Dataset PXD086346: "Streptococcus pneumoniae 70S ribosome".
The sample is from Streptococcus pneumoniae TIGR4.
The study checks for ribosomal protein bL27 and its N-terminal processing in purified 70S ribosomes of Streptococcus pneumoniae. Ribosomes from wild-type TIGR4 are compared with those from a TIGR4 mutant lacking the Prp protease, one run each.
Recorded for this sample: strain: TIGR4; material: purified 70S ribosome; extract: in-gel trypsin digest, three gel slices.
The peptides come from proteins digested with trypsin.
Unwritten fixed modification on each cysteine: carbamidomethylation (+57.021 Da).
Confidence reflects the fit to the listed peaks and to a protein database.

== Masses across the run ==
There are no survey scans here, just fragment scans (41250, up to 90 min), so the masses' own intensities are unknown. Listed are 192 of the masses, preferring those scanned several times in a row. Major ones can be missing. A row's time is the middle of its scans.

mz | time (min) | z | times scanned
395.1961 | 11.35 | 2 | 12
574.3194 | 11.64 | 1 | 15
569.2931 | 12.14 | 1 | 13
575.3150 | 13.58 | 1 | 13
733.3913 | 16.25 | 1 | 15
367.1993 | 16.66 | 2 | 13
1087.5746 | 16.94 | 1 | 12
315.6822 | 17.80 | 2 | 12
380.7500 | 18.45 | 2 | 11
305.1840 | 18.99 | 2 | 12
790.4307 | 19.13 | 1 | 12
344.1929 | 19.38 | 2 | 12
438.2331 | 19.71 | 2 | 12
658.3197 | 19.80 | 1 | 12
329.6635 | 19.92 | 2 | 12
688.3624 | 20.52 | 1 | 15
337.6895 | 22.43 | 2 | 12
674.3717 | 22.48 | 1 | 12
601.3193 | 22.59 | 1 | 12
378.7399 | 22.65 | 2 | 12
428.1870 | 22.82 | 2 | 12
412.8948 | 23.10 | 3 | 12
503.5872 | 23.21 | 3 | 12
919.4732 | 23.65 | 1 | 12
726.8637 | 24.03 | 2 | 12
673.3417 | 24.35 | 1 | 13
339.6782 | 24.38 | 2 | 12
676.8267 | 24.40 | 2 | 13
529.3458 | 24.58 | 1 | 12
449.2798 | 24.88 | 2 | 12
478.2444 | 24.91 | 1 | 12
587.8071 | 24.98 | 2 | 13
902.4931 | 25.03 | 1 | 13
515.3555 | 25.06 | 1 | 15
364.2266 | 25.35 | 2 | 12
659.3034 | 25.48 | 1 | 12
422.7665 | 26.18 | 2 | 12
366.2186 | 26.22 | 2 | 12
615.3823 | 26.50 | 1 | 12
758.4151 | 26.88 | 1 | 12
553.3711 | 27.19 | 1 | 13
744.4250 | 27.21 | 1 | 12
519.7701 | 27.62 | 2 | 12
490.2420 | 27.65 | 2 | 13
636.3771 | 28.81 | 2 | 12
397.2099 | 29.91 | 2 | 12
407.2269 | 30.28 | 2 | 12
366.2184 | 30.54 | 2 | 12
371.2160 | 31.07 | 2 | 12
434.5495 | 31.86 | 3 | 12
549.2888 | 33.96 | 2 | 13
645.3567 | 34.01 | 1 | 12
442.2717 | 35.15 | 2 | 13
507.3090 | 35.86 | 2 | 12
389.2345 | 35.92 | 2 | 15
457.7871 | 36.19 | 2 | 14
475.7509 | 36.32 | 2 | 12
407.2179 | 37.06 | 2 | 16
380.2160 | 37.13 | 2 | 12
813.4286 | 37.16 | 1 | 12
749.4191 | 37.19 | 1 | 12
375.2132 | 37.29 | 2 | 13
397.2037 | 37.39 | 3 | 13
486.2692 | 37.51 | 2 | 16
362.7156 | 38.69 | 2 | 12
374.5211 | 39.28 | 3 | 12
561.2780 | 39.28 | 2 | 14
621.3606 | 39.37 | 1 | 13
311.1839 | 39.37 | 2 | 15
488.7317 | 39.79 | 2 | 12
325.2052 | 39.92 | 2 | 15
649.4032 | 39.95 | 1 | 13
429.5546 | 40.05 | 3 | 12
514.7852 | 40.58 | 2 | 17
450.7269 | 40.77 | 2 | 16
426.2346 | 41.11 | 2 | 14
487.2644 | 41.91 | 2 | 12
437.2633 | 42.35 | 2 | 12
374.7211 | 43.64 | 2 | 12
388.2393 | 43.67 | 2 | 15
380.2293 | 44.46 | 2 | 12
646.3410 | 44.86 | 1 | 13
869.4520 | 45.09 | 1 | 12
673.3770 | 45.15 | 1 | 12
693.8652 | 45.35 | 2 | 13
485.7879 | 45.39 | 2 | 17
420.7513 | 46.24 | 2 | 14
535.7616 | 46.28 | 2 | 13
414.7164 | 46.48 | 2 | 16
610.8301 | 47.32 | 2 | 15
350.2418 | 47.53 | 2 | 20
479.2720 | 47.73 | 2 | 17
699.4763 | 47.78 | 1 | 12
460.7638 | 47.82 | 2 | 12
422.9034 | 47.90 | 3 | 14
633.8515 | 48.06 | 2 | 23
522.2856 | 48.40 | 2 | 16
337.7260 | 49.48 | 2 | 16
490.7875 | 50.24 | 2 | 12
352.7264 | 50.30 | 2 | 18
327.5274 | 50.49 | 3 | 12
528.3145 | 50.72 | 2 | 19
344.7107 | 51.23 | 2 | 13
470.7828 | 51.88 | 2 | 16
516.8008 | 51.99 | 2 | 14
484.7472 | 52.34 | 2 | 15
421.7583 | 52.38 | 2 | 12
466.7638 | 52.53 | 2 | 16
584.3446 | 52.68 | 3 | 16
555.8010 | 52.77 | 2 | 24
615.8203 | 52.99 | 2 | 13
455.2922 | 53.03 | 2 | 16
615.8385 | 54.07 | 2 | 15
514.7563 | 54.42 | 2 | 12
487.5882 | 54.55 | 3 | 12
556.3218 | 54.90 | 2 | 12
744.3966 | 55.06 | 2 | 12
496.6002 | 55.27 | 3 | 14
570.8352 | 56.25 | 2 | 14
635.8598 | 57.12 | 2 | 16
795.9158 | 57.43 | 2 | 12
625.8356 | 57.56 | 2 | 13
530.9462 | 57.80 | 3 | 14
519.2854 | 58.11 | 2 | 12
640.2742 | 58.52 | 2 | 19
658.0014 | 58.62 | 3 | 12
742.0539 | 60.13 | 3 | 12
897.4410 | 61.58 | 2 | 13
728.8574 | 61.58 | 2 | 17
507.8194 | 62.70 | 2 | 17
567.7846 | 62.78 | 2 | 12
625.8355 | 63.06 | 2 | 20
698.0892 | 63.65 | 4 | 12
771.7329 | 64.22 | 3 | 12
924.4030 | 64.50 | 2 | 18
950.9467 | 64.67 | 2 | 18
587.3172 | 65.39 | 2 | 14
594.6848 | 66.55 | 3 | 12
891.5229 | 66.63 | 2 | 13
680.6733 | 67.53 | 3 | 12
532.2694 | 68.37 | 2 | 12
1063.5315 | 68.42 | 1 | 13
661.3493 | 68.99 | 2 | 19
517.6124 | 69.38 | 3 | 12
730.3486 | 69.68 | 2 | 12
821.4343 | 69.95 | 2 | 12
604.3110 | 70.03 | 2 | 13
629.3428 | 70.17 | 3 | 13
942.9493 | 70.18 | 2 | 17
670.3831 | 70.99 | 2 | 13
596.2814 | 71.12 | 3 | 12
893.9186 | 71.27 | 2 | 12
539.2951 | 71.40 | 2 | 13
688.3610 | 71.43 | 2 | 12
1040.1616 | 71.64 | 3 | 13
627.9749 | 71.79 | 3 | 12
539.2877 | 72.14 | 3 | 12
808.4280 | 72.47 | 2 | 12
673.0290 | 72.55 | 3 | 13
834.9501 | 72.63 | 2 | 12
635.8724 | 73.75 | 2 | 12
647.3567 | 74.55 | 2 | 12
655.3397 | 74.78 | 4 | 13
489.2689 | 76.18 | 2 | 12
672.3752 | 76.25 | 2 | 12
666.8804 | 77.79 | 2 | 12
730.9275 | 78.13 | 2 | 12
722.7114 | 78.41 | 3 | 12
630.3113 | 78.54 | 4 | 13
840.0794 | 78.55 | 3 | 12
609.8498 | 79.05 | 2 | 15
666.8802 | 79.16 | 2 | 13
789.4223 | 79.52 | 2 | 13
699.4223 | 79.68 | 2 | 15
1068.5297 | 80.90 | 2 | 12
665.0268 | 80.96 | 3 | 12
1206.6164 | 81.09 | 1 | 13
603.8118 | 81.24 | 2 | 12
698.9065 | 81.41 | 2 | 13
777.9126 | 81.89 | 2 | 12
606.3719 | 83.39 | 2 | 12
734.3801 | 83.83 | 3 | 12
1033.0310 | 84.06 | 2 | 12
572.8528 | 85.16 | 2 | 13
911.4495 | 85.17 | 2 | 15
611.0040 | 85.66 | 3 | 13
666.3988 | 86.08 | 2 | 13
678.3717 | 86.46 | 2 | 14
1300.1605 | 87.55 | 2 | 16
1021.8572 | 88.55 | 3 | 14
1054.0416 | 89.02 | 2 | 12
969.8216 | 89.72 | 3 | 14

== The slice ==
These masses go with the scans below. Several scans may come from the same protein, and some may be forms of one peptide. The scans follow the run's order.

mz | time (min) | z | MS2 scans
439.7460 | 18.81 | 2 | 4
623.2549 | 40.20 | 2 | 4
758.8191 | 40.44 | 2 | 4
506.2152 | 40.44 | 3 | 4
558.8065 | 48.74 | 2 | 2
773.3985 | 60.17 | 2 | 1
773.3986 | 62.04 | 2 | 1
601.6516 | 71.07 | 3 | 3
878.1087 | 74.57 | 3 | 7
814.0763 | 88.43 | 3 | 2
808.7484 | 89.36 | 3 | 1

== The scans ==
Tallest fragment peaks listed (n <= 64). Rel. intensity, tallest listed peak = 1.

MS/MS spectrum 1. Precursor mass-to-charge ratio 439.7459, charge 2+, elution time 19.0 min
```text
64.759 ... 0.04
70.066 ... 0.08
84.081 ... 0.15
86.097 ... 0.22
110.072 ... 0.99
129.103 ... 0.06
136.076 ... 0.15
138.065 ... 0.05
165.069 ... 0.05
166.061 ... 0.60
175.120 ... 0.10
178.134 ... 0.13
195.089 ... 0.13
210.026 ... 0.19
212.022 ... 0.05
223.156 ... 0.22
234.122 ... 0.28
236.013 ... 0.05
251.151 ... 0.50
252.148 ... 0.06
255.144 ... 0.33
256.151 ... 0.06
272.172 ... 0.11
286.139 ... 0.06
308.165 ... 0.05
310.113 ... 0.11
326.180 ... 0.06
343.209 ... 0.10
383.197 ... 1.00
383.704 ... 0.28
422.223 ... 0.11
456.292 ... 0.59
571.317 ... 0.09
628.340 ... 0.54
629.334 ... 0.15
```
Likeliest peptide: IHGDIAPR
Conf.: 99%
Protein: DEAD-box ATP-dependent RNA helicase CshB (cshB, A0A0H2UPE7)
Annotation:
m/z 70.066: P immonium
m/z 86.097: L/I immonium
m/z 110.072: H immonium
m/z 175.120: y1
m/z 195.089: internal HG
m/z 223.156: a2
m/z 251.151: b2
m/z 255.144: y2-NH3
m/z 272.172: y2
m/z 286.139: internal GDI
m/z 310.113: internal HGD
m/z 326.180: y3-NH3
m/z 343.209: y3
m/z 383.197: y7 2+
m/z 456.292: y4
m/z 571.317: y5
m/z 628.340: y6

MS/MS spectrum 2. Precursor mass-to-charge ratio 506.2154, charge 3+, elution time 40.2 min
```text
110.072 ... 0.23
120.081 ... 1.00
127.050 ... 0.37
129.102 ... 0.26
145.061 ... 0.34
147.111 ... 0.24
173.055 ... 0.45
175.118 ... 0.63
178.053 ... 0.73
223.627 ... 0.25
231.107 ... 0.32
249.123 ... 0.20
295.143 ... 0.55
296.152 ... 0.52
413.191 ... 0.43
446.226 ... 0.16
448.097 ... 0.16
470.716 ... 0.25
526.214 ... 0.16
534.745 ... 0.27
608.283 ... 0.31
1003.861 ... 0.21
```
Likeliest peptide: DGEFQDTYDRDR
Conf.: 99%
Protein: DEAD-box ATP-dependent RNA helicase CshB (cshB, A0A0H2UPE7)
Annotation:
m/z 120.081: F immonium
m/z 145.061: a2
m/z 173.055: b2
m/z 175.118: y1
m/z 223.627: y3 2+
m/z 413.191: y6 2+
m/z 470.716: y7 2+
m/z 534.745: y8 2+
m/z 608.283: y9 2+

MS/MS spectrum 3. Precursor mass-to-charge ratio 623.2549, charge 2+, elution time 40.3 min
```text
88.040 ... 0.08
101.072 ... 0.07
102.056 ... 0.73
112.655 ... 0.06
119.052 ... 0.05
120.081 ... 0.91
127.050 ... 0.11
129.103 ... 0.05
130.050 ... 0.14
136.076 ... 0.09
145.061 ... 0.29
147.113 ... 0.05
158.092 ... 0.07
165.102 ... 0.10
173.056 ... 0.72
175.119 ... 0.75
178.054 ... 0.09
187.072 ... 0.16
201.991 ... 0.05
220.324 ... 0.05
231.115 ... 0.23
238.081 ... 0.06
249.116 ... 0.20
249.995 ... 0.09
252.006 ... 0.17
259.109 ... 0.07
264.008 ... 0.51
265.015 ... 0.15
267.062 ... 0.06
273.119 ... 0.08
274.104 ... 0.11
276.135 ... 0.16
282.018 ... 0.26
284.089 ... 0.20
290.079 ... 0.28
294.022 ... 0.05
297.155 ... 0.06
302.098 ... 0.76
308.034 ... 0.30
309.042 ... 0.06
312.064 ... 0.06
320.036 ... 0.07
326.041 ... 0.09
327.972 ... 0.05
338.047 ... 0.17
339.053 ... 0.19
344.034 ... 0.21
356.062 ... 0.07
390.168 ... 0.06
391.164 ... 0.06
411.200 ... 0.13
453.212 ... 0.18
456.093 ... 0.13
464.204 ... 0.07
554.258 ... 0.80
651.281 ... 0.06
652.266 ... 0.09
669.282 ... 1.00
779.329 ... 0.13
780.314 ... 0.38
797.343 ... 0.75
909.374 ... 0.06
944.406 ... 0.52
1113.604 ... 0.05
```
Likeliest peptide: DGEFQDTYDR
Conf.: 99%
Protein: DEAD-box ATP-dependent RNA helicase CshB (cshB, A0A0H2UPE7)
Annotation:
m/z 88.040: a1
m/z 101.072: Q immonium
m/z 102.056: E immonium
m/z 120.081: F immonium
m/z 136.076: Y immonium
m/z 145.061: a2
m/z 158.092: y1-NH3
m/z 173.056: b2
m/z 175.119: y1
m/z 187.072: internal GE
m/z 273.119: y2-NH3
m/z 274.104: a3
m/z 276.135: internal FQ
m/z 284.089: b3-H2O
m/z 302.098: b3
m/z 390.168: y6-H2O 2+
m/z 391.164: internal FQD
m/z 453.212: y3
m/z 554.258: y4
m/z 651.281: y5-H2O
m/z 652.266: y5-NH3
m/z 669.282: y5
m/z 779.329: y6-H2O
m/z 780.314: y6-NH3
m/z 797.343: y6
m/z 944.406: y7

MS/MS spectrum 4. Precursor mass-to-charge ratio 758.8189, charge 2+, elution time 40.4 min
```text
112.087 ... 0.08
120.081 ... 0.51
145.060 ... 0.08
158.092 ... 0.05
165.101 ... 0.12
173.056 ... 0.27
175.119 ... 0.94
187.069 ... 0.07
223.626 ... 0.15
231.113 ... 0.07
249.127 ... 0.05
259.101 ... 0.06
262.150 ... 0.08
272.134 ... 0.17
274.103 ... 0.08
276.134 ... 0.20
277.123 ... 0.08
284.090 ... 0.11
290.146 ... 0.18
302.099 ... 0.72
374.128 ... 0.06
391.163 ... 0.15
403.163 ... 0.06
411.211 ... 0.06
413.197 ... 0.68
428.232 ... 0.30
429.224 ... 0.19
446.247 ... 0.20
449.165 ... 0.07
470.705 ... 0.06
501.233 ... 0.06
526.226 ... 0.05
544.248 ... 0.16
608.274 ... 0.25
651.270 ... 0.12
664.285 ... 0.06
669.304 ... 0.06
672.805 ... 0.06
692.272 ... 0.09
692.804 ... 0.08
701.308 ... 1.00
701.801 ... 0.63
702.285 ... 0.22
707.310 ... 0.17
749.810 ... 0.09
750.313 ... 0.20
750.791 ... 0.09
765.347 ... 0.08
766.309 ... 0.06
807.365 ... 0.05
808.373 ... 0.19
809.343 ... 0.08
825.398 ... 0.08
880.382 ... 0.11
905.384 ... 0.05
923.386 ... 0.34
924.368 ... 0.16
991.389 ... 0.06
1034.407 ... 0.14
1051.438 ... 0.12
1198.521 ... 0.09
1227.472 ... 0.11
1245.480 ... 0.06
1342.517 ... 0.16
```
Same neutral mass as scan 2, at another charge and at about the same time. The peaks in common include that scan's b2, y1, y6 2+, y7 2+ and y9 2+.
Likeliest peptide: DGEFQDTYDRDR
Conf.: 99%
Protein: DEAD-box ATP-dependent RNA helicase CshB (cshB, A0A0H2UPE7)
Annotation:
m/z 112.087: R-NH3 immonium
m/z 120.081: F immonium
m/z 145.060: a2
m/z 158.092: y1-NH3
m/z 173.056: b2
m/z 175.119: y1
m/z 272.134: y2-H2O
m/z 274.103: a3
m/z 276.134: internal FQ
m/z 284.090: b3-H2O
m/z 290.146: y2
m/z 302.099: b3
m/z 391.163: internal FQD
m/z 413.197: y6 2+
m/z 428.232: y3-H2O
m/z 429.224: y3-NH3
m/z 446.247: y3
m/z 449.165: b4
m/z 470.705: y7 2+
m/z 526.226: y8-NH3 2+
m/z 544.248: y4-NH3
m/z 608.274: y9 2+
m/z 664.285: y10-NH3 2+
m/z 672.805: y10 2+
m/z 701.308: y11 2+
m/z 707.310: y5-NH3
m/z 749.810: parent-H2O 2+
m/z 750.313: parent-NH3 2+
m/z 807.365: y6-H2O
m/z 825.398: y6
m/z 923.386: y7-NH3
m/z 1051.438: y8-NH3
m/z 1198.521: y9-NH3
m/z 1342.517: b11

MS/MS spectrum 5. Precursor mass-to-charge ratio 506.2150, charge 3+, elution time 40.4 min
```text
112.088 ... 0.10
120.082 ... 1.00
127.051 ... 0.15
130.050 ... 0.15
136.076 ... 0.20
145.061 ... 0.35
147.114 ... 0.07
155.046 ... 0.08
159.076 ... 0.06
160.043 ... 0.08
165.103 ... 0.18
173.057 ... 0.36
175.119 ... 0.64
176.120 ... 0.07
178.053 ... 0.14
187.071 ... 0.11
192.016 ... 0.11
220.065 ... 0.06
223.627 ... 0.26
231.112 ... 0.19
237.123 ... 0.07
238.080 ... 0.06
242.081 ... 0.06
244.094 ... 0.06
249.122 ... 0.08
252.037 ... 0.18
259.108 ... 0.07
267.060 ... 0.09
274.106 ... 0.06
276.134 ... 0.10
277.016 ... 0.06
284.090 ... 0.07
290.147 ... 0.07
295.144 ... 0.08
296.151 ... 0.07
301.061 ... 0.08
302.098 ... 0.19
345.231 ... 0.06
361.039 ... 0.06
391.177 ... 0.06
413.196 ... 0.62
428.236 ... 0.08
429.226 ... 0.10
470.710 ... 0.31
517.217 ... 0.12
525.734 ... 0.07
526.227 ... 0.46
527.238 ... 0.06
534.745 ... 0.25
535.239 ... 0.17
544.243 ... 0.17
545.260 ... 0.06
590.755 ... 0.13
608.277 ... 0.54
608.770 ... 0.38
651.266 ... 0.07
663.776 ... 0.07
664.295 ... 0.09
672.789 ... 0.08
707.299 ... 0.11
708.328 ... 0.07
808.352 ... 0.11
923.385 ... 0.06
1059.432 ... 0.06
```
The same neutral mass as scan 4, in a different charge state and at about the same time. Shared peaks include that scan's b2, b3, y1, y2, y6 2+, y7 2+, y9 2+ and y10 2+.
Likeliest peptide: DGEFQDTYDRDR
Conf.: 99%
Protein: DEAD-box ATP-dependent RNA helicase CshB (cshB, A0A0H2UPE7)
Annotation:
m/z 112.088: R-NH3 immonium
m/z 120.082: F immonium
m/z 136.076: Y immonium
m/z 145.061: a2
m/z 155.046: b2-H2O
m/z 159.076: internal GE-CO
m/z 173.057: b2
m/z 175.119: y1
m/z 176.120: y1 iso1
m/z 187.071: internal GE
m/z 223.627: y3 2+
m/z 244.094: internal QD
m/z 274.106: a3
m/z 276.134: internal FQ
m/z 284.090: b3-H2O
m/z 290.147: y2
m/z 302.098: b3
m/z 413.196: y6 2+
m/z 428.236: y3-H2O
m/z 429.226: y3-NH3
m/z 470.710: y7 2+
m/z 525.734: y8-H2O 2+
m/z 526.227: y8-NH3 2+
m/z 534.745: y8 2+
m/z 544.243: y4-NH3
m/z 608.277: y9 2+
m/z 663.776: y10-H2O 2+
m/z 672.789: y10 2+
m/z 707.299: y5-NH3
m/z 808.352: y6-NH3
m/z 923.385: y7-NH3

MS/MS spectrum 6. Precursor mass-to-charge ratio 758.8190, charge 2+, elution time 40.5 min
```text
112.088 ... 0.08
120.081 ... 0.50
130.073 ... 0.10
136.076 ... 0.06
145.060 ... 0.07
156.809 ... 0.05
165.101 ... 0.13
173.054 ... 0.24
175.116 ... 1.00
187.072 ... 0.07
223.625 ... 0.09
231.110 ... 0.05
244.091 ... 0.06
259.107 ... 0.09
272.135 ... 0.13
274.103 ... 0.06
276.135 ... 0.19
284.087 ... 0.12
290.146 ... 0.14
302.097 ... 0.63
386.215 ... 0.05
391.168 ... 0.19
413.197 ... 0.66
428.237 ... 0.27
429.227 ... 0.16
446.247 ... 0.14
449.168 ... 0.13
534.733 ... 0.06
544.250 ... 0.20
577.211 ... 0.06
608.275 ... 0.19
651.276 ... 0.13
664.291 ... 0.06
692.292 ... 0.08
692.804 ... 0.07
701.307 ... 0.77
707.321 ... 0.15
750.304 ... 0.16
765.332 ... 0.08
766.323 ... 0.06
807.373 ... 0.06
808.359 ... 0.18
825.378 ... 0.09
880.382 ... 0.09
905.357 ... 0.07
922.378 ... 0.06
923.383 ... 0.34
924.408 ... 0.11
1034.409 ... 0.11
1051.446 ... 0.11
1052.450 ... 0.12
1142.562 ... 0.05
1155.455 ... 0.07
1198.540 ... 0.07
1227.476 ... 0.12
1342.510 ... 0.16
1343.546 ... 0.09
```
The same precursor as scan 4 and at about the same time. The peaks in common include that scan's b4, b11, y1, y2, y3, y6 2+, y9 2+ and y11 2+.
Likeliest peptide: DGEFQDTYDRDR
Conf.: 99%
Protein: DEAD-box ATP-dependent RNA helicase CshB (cshB, A0A0H2UPE7)
Annotation:
m/z 120.081: F immonium
m/z 136.076: Y immonium
m/z 145.060: a2
m/z 173.054: b2
m/z 175.116: y1
m/z 187.072: internal GE
m/z 244.091: internal QD
m/z 272.135: y2-H2O
m/z 274.103: a3
m/z 276.135: internal FQ
m/z 284.087: b3-H2O
m/z 290.146: y2
m/z 302.097: b3
m/z 413.197: y6 2+
m/z 428.237: y3-H2O
m/z 429.227: y3-NH3
m/z 446.247: y3
m/z 449.168: b4
m/z 534.733: y8 2+
m/z 544.250: y4-NH3
m/z 608.275: y9 2+
m/z 664.291: y10-NH3 2+
m/z 692.292: y11-H2O 2+
m/z 692.804: y11-NH3 2+
m/z 701.307: y11 2+
m/z 707.321: y5-NH3
m/z 750.304: parent-NH3 2+
m/z 807.373: y6-H2O
m/z 808.359: y6-NH3
m/z 825.378: y6
m/z 923.383: y7-NH3
m/z 1051.446: y8-NH3
m/z 1052.450: y8-NH3 iso1
m/z 1227.476: b10
m/z 1342.510: b11

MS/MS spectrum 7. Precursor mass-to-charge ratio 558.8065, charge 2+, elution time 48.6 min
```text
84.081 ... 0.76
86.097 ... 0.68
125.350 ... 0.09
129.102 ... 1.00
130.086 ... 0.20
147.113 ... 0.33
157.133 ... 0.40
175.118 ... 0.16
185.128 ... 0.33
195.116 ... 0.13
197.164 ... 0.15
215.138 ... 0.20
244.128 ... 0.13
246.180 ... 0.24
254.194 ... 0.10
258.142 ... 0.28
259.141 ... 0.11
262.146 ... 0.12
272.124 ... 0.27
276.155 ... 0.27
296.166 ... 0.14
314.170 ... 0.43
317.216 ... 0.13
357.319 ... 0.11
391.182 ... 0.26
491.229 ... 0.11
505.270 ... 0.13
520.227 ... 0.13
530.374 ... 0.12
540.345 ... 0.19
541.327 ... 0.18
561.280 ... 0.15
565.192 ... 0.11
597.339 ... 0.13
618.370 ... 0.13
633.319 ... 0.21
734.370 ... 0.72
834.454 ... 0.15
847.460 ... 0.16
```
Likeliest peptide: KIQWAVDEK
Conf.: 98%
Protein: DEAD-box ATP-dependent RNA helicase CshB (cshB, A0A0H2UPE7)
Annotation:
m/z 84.081: K-NH3 immonium
m/z 86.097: L/I immonium
m/z 129.102: y1-H2O
m/z 130.086: y1-NH3
m/z 147.113: y1
m/z 258.142: y2-H2O
m/z 276.155: y2
m/z 391.182: y3
m/z 561.280: y5

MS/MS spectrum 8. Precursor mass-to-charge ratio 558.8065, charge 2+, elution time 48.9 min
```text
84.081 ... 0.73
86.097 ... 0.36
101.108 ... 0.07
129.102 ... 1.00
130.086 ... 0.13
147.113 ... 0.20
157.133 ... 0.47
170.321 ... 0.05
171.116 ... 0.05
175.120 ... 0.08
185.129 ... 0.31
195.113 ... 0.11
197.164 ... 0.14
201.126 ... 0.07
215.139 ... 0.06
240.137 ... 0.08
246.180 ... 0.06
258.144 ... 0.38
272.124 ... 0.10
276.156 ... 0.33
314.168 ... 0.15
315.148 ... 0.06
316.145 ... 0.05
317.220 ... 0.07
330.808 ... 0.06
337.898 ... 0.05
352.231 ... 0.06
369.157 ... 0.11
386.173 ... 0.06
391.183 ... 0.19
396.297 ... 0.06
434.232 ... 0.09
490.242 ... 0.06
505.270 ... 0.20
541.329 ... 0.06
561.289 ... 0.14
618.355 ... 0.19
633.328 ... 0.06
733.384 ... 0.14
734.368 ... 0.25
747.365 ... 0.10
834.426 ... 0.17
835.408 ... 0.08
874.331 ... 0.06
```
Same precursor as scan 7 and at about the same time. Recurring here: that scan's y1, y2, y3 and y5.
Likeliest peptide: KIQWAVDEK
Conf.: 99%
Protein: DEAD-box ATP-dependent RNA helicase CshB (cshB, A0A0H2UPE7)
Annotation:
m/z 84.081: K-NH3 immonium
m/z 86.097: L/I immonium
m/z 101.108: a1
m/z 129.102: y1-H2O
m/z 130.086: y1-NH3
m/z 147.113: y1
m/z 258.144: y2-H2O
m/z 276.156: y2
m/z 352.231: b3-H2O
m/z 391.183: y3
m/z 490.242: y4
m/z 561.289: y5
m/z 747.365: y6

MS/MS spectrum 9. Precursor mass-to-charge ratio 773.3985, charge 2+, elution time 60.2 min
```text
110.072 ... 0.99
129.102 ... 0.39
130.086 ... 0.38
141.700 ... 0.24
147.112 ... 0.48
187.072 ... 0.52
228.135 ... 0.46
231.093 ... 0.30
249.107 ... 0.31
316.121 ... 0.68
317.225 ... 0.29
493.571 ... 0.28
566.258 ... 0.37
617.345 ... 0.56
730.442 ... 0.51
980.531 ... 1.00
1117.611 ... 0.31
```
Likeliest peptide: ADELHSYLTAQGLK
Conf.: 90%
Protein: DEAD-box ATP-dependent RNA helicase CshB (cshB, A0A0H2UPE7)
Annotation:
m/z 110.072: H immonium
m/z 129.102: y1-H2O
m/z 130.086: y1-NH3
m/z 147.112: y1
m/z 187.072: b2
m/z 566.258: b5
m/z 730.442: y7
m/z 980.531: y9
m/z 1117.611: y10

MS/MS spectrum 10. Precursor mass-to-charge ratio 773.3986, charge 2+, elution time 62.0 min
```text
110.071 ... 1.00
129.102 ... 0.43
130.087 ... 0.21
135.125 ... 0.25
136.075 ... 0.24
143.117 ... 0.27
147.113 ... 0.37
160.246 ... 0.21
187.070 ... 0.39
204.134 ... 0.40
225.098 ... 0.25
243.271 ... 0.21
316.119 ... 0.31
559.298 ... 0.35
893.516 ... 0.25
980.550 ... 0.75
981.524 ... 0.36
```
Same precursor as scan 9, but 2 min later. Recurring here: scan 9's b2, y1 and y9.
Likeliest peptide: ADELHSYLTAQGLK
Conf.: 90%
Protein: DEAD-box ATP-dependent RNA helicase CshB (cshB, A0A0H2UPE7)
Annotation:
m/z 110.071: H immonium
m/z 129.102: y1-H2O
m/z 130.087: y1-NH3
m/z 136.075: Y immonium
m/z 147.113: y1
m/z 187.070: b2
m/z 225.098: internal HS
m/z 316.119: b3
m/z 559.298: y10 2+
m/z 893.516: y8
m/z 980.550: y9

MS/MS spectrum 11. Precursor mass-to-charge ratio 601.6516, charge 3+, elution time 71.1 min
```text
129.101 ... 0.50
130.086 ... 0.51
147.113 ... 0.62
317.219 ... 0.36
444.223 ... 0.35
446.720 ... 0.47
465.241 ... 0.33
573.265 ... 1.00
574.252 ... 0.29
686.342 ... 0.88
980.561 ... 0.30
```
Against scan 10, the neutral mass is about 257.15 Da heavier. Shared peaks include that scan's y1. Moved by the same mass: scan 10's b2 to 444.223 (b4 here), b3 to 573.265 (b5 here).
Likeliest peptide: TRADELHSYLTAQGLK
Conf.: 90%
Protein: DEAD-box ATP-dependent RNA helicase CshB (cshB, A0A0H2UPE7)
Annotation:
m/z 129.101: y1-H2O
m/z 130.086: y1-NH3
m/z 147.113: y1
m/z 317.219: y3
m/z 444.223: b4
m/z 446.720: b8-H2O 2+
m/z 573.265: b5
m/z 686.342: b6

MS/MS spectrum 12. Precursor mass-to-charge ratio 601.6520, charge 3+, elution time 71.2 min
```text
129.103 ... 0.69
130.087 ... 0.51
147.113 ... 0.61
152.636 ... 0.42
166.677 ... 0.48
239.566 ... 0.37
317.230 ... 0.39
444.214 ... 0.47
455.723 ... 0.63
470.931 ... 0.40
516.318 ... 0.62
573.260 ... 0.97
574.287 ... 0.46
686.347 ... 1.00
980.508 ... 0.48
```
Same precursor as scan 11 and at about the same time. Shared peaks include that scan's b4, b5, b6 and y1.
Likeliest peptide: TRADELHSYLTAQGLK
Conf.: 90%
Protein: DEAD-box ATP-dependent RNA helicase CshB (cshB, A0A0H2UPE7)
Annotation:
m/z 129.103: y1-H2O
m/z 130.087: y1-NH3
m/z 147.113: y1
m/z 444.214: b4
m/z 455.723: b8 2+
m/z 516.318: y5
m/z 573.260: b5
m/z 686.347: b6

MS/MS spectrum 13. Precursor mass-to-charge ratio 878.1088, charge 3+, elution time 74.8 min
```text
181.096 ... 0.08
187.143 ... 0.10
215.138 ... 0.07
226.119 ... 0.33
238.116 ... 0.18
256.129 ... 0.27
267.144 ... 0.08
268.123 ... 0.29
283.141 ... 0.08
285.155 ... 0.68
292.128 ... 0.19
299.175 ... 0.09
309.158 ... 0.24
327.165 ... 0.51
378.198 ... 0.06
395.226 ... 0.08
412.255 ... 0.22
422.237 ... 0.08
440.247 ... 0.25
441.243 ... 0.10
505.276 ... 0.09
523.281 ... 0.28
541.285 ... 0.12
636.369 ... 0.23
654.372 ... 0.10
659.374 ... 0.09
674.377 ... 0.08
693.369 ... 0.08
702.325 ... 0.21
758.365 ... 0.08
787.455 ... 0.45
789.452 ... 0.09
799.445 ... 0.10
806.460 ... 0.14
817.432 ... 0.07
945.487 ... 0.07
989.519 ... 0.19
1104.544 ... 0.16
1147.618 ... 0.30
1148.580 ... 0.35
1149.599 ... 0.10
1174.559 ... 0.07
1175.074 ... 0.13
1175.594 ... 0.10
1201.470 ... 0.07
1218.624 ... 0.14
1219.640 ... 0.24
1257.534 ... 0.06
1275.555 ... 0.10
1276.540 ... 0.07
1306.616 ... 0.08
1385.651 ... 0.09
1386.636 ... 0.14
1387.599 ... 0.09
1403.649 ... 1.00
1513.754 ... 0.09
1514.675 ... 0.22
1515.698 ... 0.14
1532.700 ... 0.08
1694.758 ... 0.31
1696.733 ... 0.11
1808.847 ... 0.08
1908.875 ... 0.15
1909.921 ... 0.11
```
Likeliest peptide: NGLPGTAITLYQPSDDSDIRELEK
Conf.: 90%
Protein: DEAD-box ATP-dependent RNA helicase CshB (cshB, A0A0H2UPE7)
Annotation:
m/z 238.116: internal PGT-H2O
m/z 256.129: internal PGT
m/z 267.144: b3-H2O
m/z 268.123: b3-NH3
m/z 285.155: b3
m/z 327.165: internal PGTA
m/z 378.198: internal TLY
m/z 440.247: internal PGTAI
m/z 674.377: y5
m/z 702.325: y12 2+
m/z 787.455: y6
m/z 989.519: y8
m/z 1104.544: y9
m/z 1174.559: y21 2+
m/z 1306.616: y11
m/z 1385.651: y12-H2O
m/z 1386.636: y12-NH3
m/z 1403.649: y12
m/z 1514.675: y13-NH3
m/z 1694.758: y14
m/z 1908.875: y16

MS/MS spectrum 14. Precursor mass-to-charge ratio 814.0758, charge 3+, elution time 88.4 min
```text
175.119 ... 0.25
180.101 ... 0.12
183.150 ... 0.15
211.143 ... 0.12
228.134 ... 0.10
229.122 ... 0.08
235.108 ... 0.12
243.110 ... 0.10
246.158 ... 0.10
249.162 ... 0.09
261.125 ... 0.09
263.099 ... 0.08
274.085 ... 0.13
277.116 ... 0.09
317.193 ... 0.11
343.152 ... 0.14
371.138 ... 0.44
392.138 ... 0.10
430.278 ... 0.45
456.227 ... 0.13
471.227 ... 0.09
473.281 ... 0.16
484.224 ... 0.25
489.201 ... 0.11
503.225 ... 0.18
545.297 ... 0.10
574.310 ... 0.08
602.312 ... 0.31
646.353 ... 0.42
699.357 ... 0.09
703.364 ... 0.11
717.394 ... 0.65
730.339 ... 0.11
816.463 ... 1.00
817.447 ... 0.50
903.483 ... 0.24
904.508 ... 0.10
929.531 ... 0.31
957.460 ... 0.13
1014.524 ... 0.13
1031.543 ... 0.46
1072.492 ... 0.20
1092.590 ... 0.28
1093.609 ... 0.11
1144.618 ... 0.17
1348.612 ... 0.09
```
Likeliest peptide: IM[Oxidation]NQVQNLDFEYIVATDLAAR
Conf.: 99%
Protein: DEAD-box ATP-dependent RNA helicase CshB (cshB, A0A0H2UPE7)
Annotation:
m/z 175.119: y1
m/z 228.134: internal QV
m/z 243.110: internal NQ
m/z 246.158: y2
m/z 261.125: b2
m/z 277.116: internal FE
m/z 317.193: y3
m/z 430.278: y4
m/z 503.225: b4
m/z 545.297: y5
m/z 602.312: y11-H2O 2+
m/z 646.353: y6
m/z 717.394: y7
m/z 816.463: y8
m/z 929.531: y9
m/z 1072.492: b9
m/z 1092.590: y10
m/z 1348.612: b11

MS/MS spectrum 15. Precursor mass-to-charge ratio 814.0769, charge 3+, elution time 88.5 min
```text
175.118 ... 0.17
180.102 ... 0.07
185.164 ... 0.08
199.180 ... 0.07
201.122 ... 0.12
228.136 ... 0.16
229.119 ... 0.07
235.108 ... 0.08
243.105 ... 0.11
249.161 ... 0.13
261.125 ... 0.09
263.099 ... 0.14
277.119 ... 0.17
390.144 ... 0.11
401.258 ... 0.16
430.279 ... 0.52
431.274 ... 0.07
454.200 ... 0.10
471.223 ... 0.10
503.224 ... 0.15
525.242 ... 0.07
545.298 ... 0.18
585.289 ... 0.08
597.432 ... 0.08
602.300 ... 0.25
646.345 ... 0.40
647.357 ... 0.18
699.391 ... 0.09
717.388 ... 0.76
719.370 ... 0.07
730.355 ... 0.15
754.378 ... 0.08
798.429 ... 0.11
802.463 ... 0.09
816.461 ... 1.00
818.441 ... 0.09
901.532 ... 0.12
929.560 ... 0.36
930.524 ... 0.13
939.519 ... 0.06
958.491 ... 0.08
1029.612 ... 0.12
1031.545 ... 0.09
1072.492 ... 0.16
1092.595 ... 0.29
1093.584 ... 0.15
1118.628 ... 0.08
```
The same precursor as scan 14 and at about the same time. Recurring here: that scan's b9, y1, y4, y5, y6, y7, y8 and y10.
Likeliest peptide: IM[Oxidation]NQVQNLDFEYIVATDLAAR
Conf.: 99%
Protein: DEAD-box ATP-dependent RNA helicase CshB (cshB, A0A0H2UPE7)
Annotation:
m/z 175.118: y1
m/z 201.122: internal LD-CO
m/z 229.119: internal LD
m/z 235.108: internal DF-CO
m/z 243.105: internal NQ
m/z 261.125: b2
m/z 263.099: internal DF
m/z 390.144: internal M[Oxidation]NQ
m/z 430.279: y4
m/z 503.224: b4
m/z 545.298: y5
m/z 602.300: b5
m/z 646.345: y6
m/z 699.391: y7-H2O
m/z 717.388: y7
m/z 730.355: b6
m/z 798.429: y8-H2O
m/z 816.461: y8
m/z 1072.492: b9
m/z 1092.595: y10

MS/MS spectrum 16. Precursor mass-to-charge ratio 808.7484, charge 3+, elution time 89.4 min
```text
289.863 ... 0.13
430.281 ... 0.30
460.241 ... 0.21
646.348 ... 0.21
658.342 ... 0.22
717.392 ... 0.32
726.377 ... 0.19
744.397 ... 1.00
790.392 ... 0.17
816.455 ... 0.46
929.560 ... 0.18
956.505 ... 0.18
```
Compared with scan 14, the neutral mass is about 15.98 Da lighter. Shared peaks include scan 14's y4, y6, y7 and y8.
Likeliest peptide: IMNQVQNLDFEYIVATDLAAR
Conf.: 60%
Next best: anything else - 40%
Protein: DEAD-box ATP-dependent RNA helicase CshB (cshB, A0A0H2UPE7), if the peptide is right
Annotation:
m/z 430.281: y4
m/z 646.348: y6
m/z 717.392: y7
m/z 790.392: y14-NH3 2+
m/z 816.455: y8

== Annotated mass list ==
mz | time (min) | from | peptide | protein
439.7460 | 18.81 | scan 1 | IHGDIAPR | cshB
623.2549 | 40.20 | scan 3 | DGEFQDTYDR | cshB
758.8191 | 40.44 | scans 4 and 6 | DGEFQDTYDRDR | cshB
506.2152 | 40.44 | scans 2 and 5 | DGEFQDTYDRDR | cshB
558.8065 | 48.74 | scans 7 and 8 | KIQWAVDEK | cshB
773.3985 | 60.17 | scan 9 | ADELHSYLTAQGLK | cshB
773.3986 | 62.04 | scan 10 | ADELHSYLTAQGLK | cshB
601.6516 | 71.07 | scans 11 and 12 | TRADELHSYLTAQGLK | cshB
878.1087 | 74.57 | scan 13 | NGLPGTAITLYQPSDDSDIRELEK | cshB
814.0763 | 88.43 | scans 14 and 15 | IM[Oxidation]NQVQNLDFEYIVATDLAAR | cshB
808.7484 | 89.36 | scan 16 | IMNQVQNLDFEYIVATDLAAR (uncertain) | cshB, if the peptide is right

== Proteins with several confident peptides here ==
- Scans 1, 2, 3, 4, 5, 6, 7, 8, 9, 10, 11, 12, 13, 14 and 15: 8 peptides of DEAD-box ATP-dependent RNA helicase CshB (cshB, A0A0H2UPE7). These scans cover residues 253-268, 272-279, 284-304, 336-359, 371-382 and 415-423 of its 447 residues. Scan 16 may belong here too.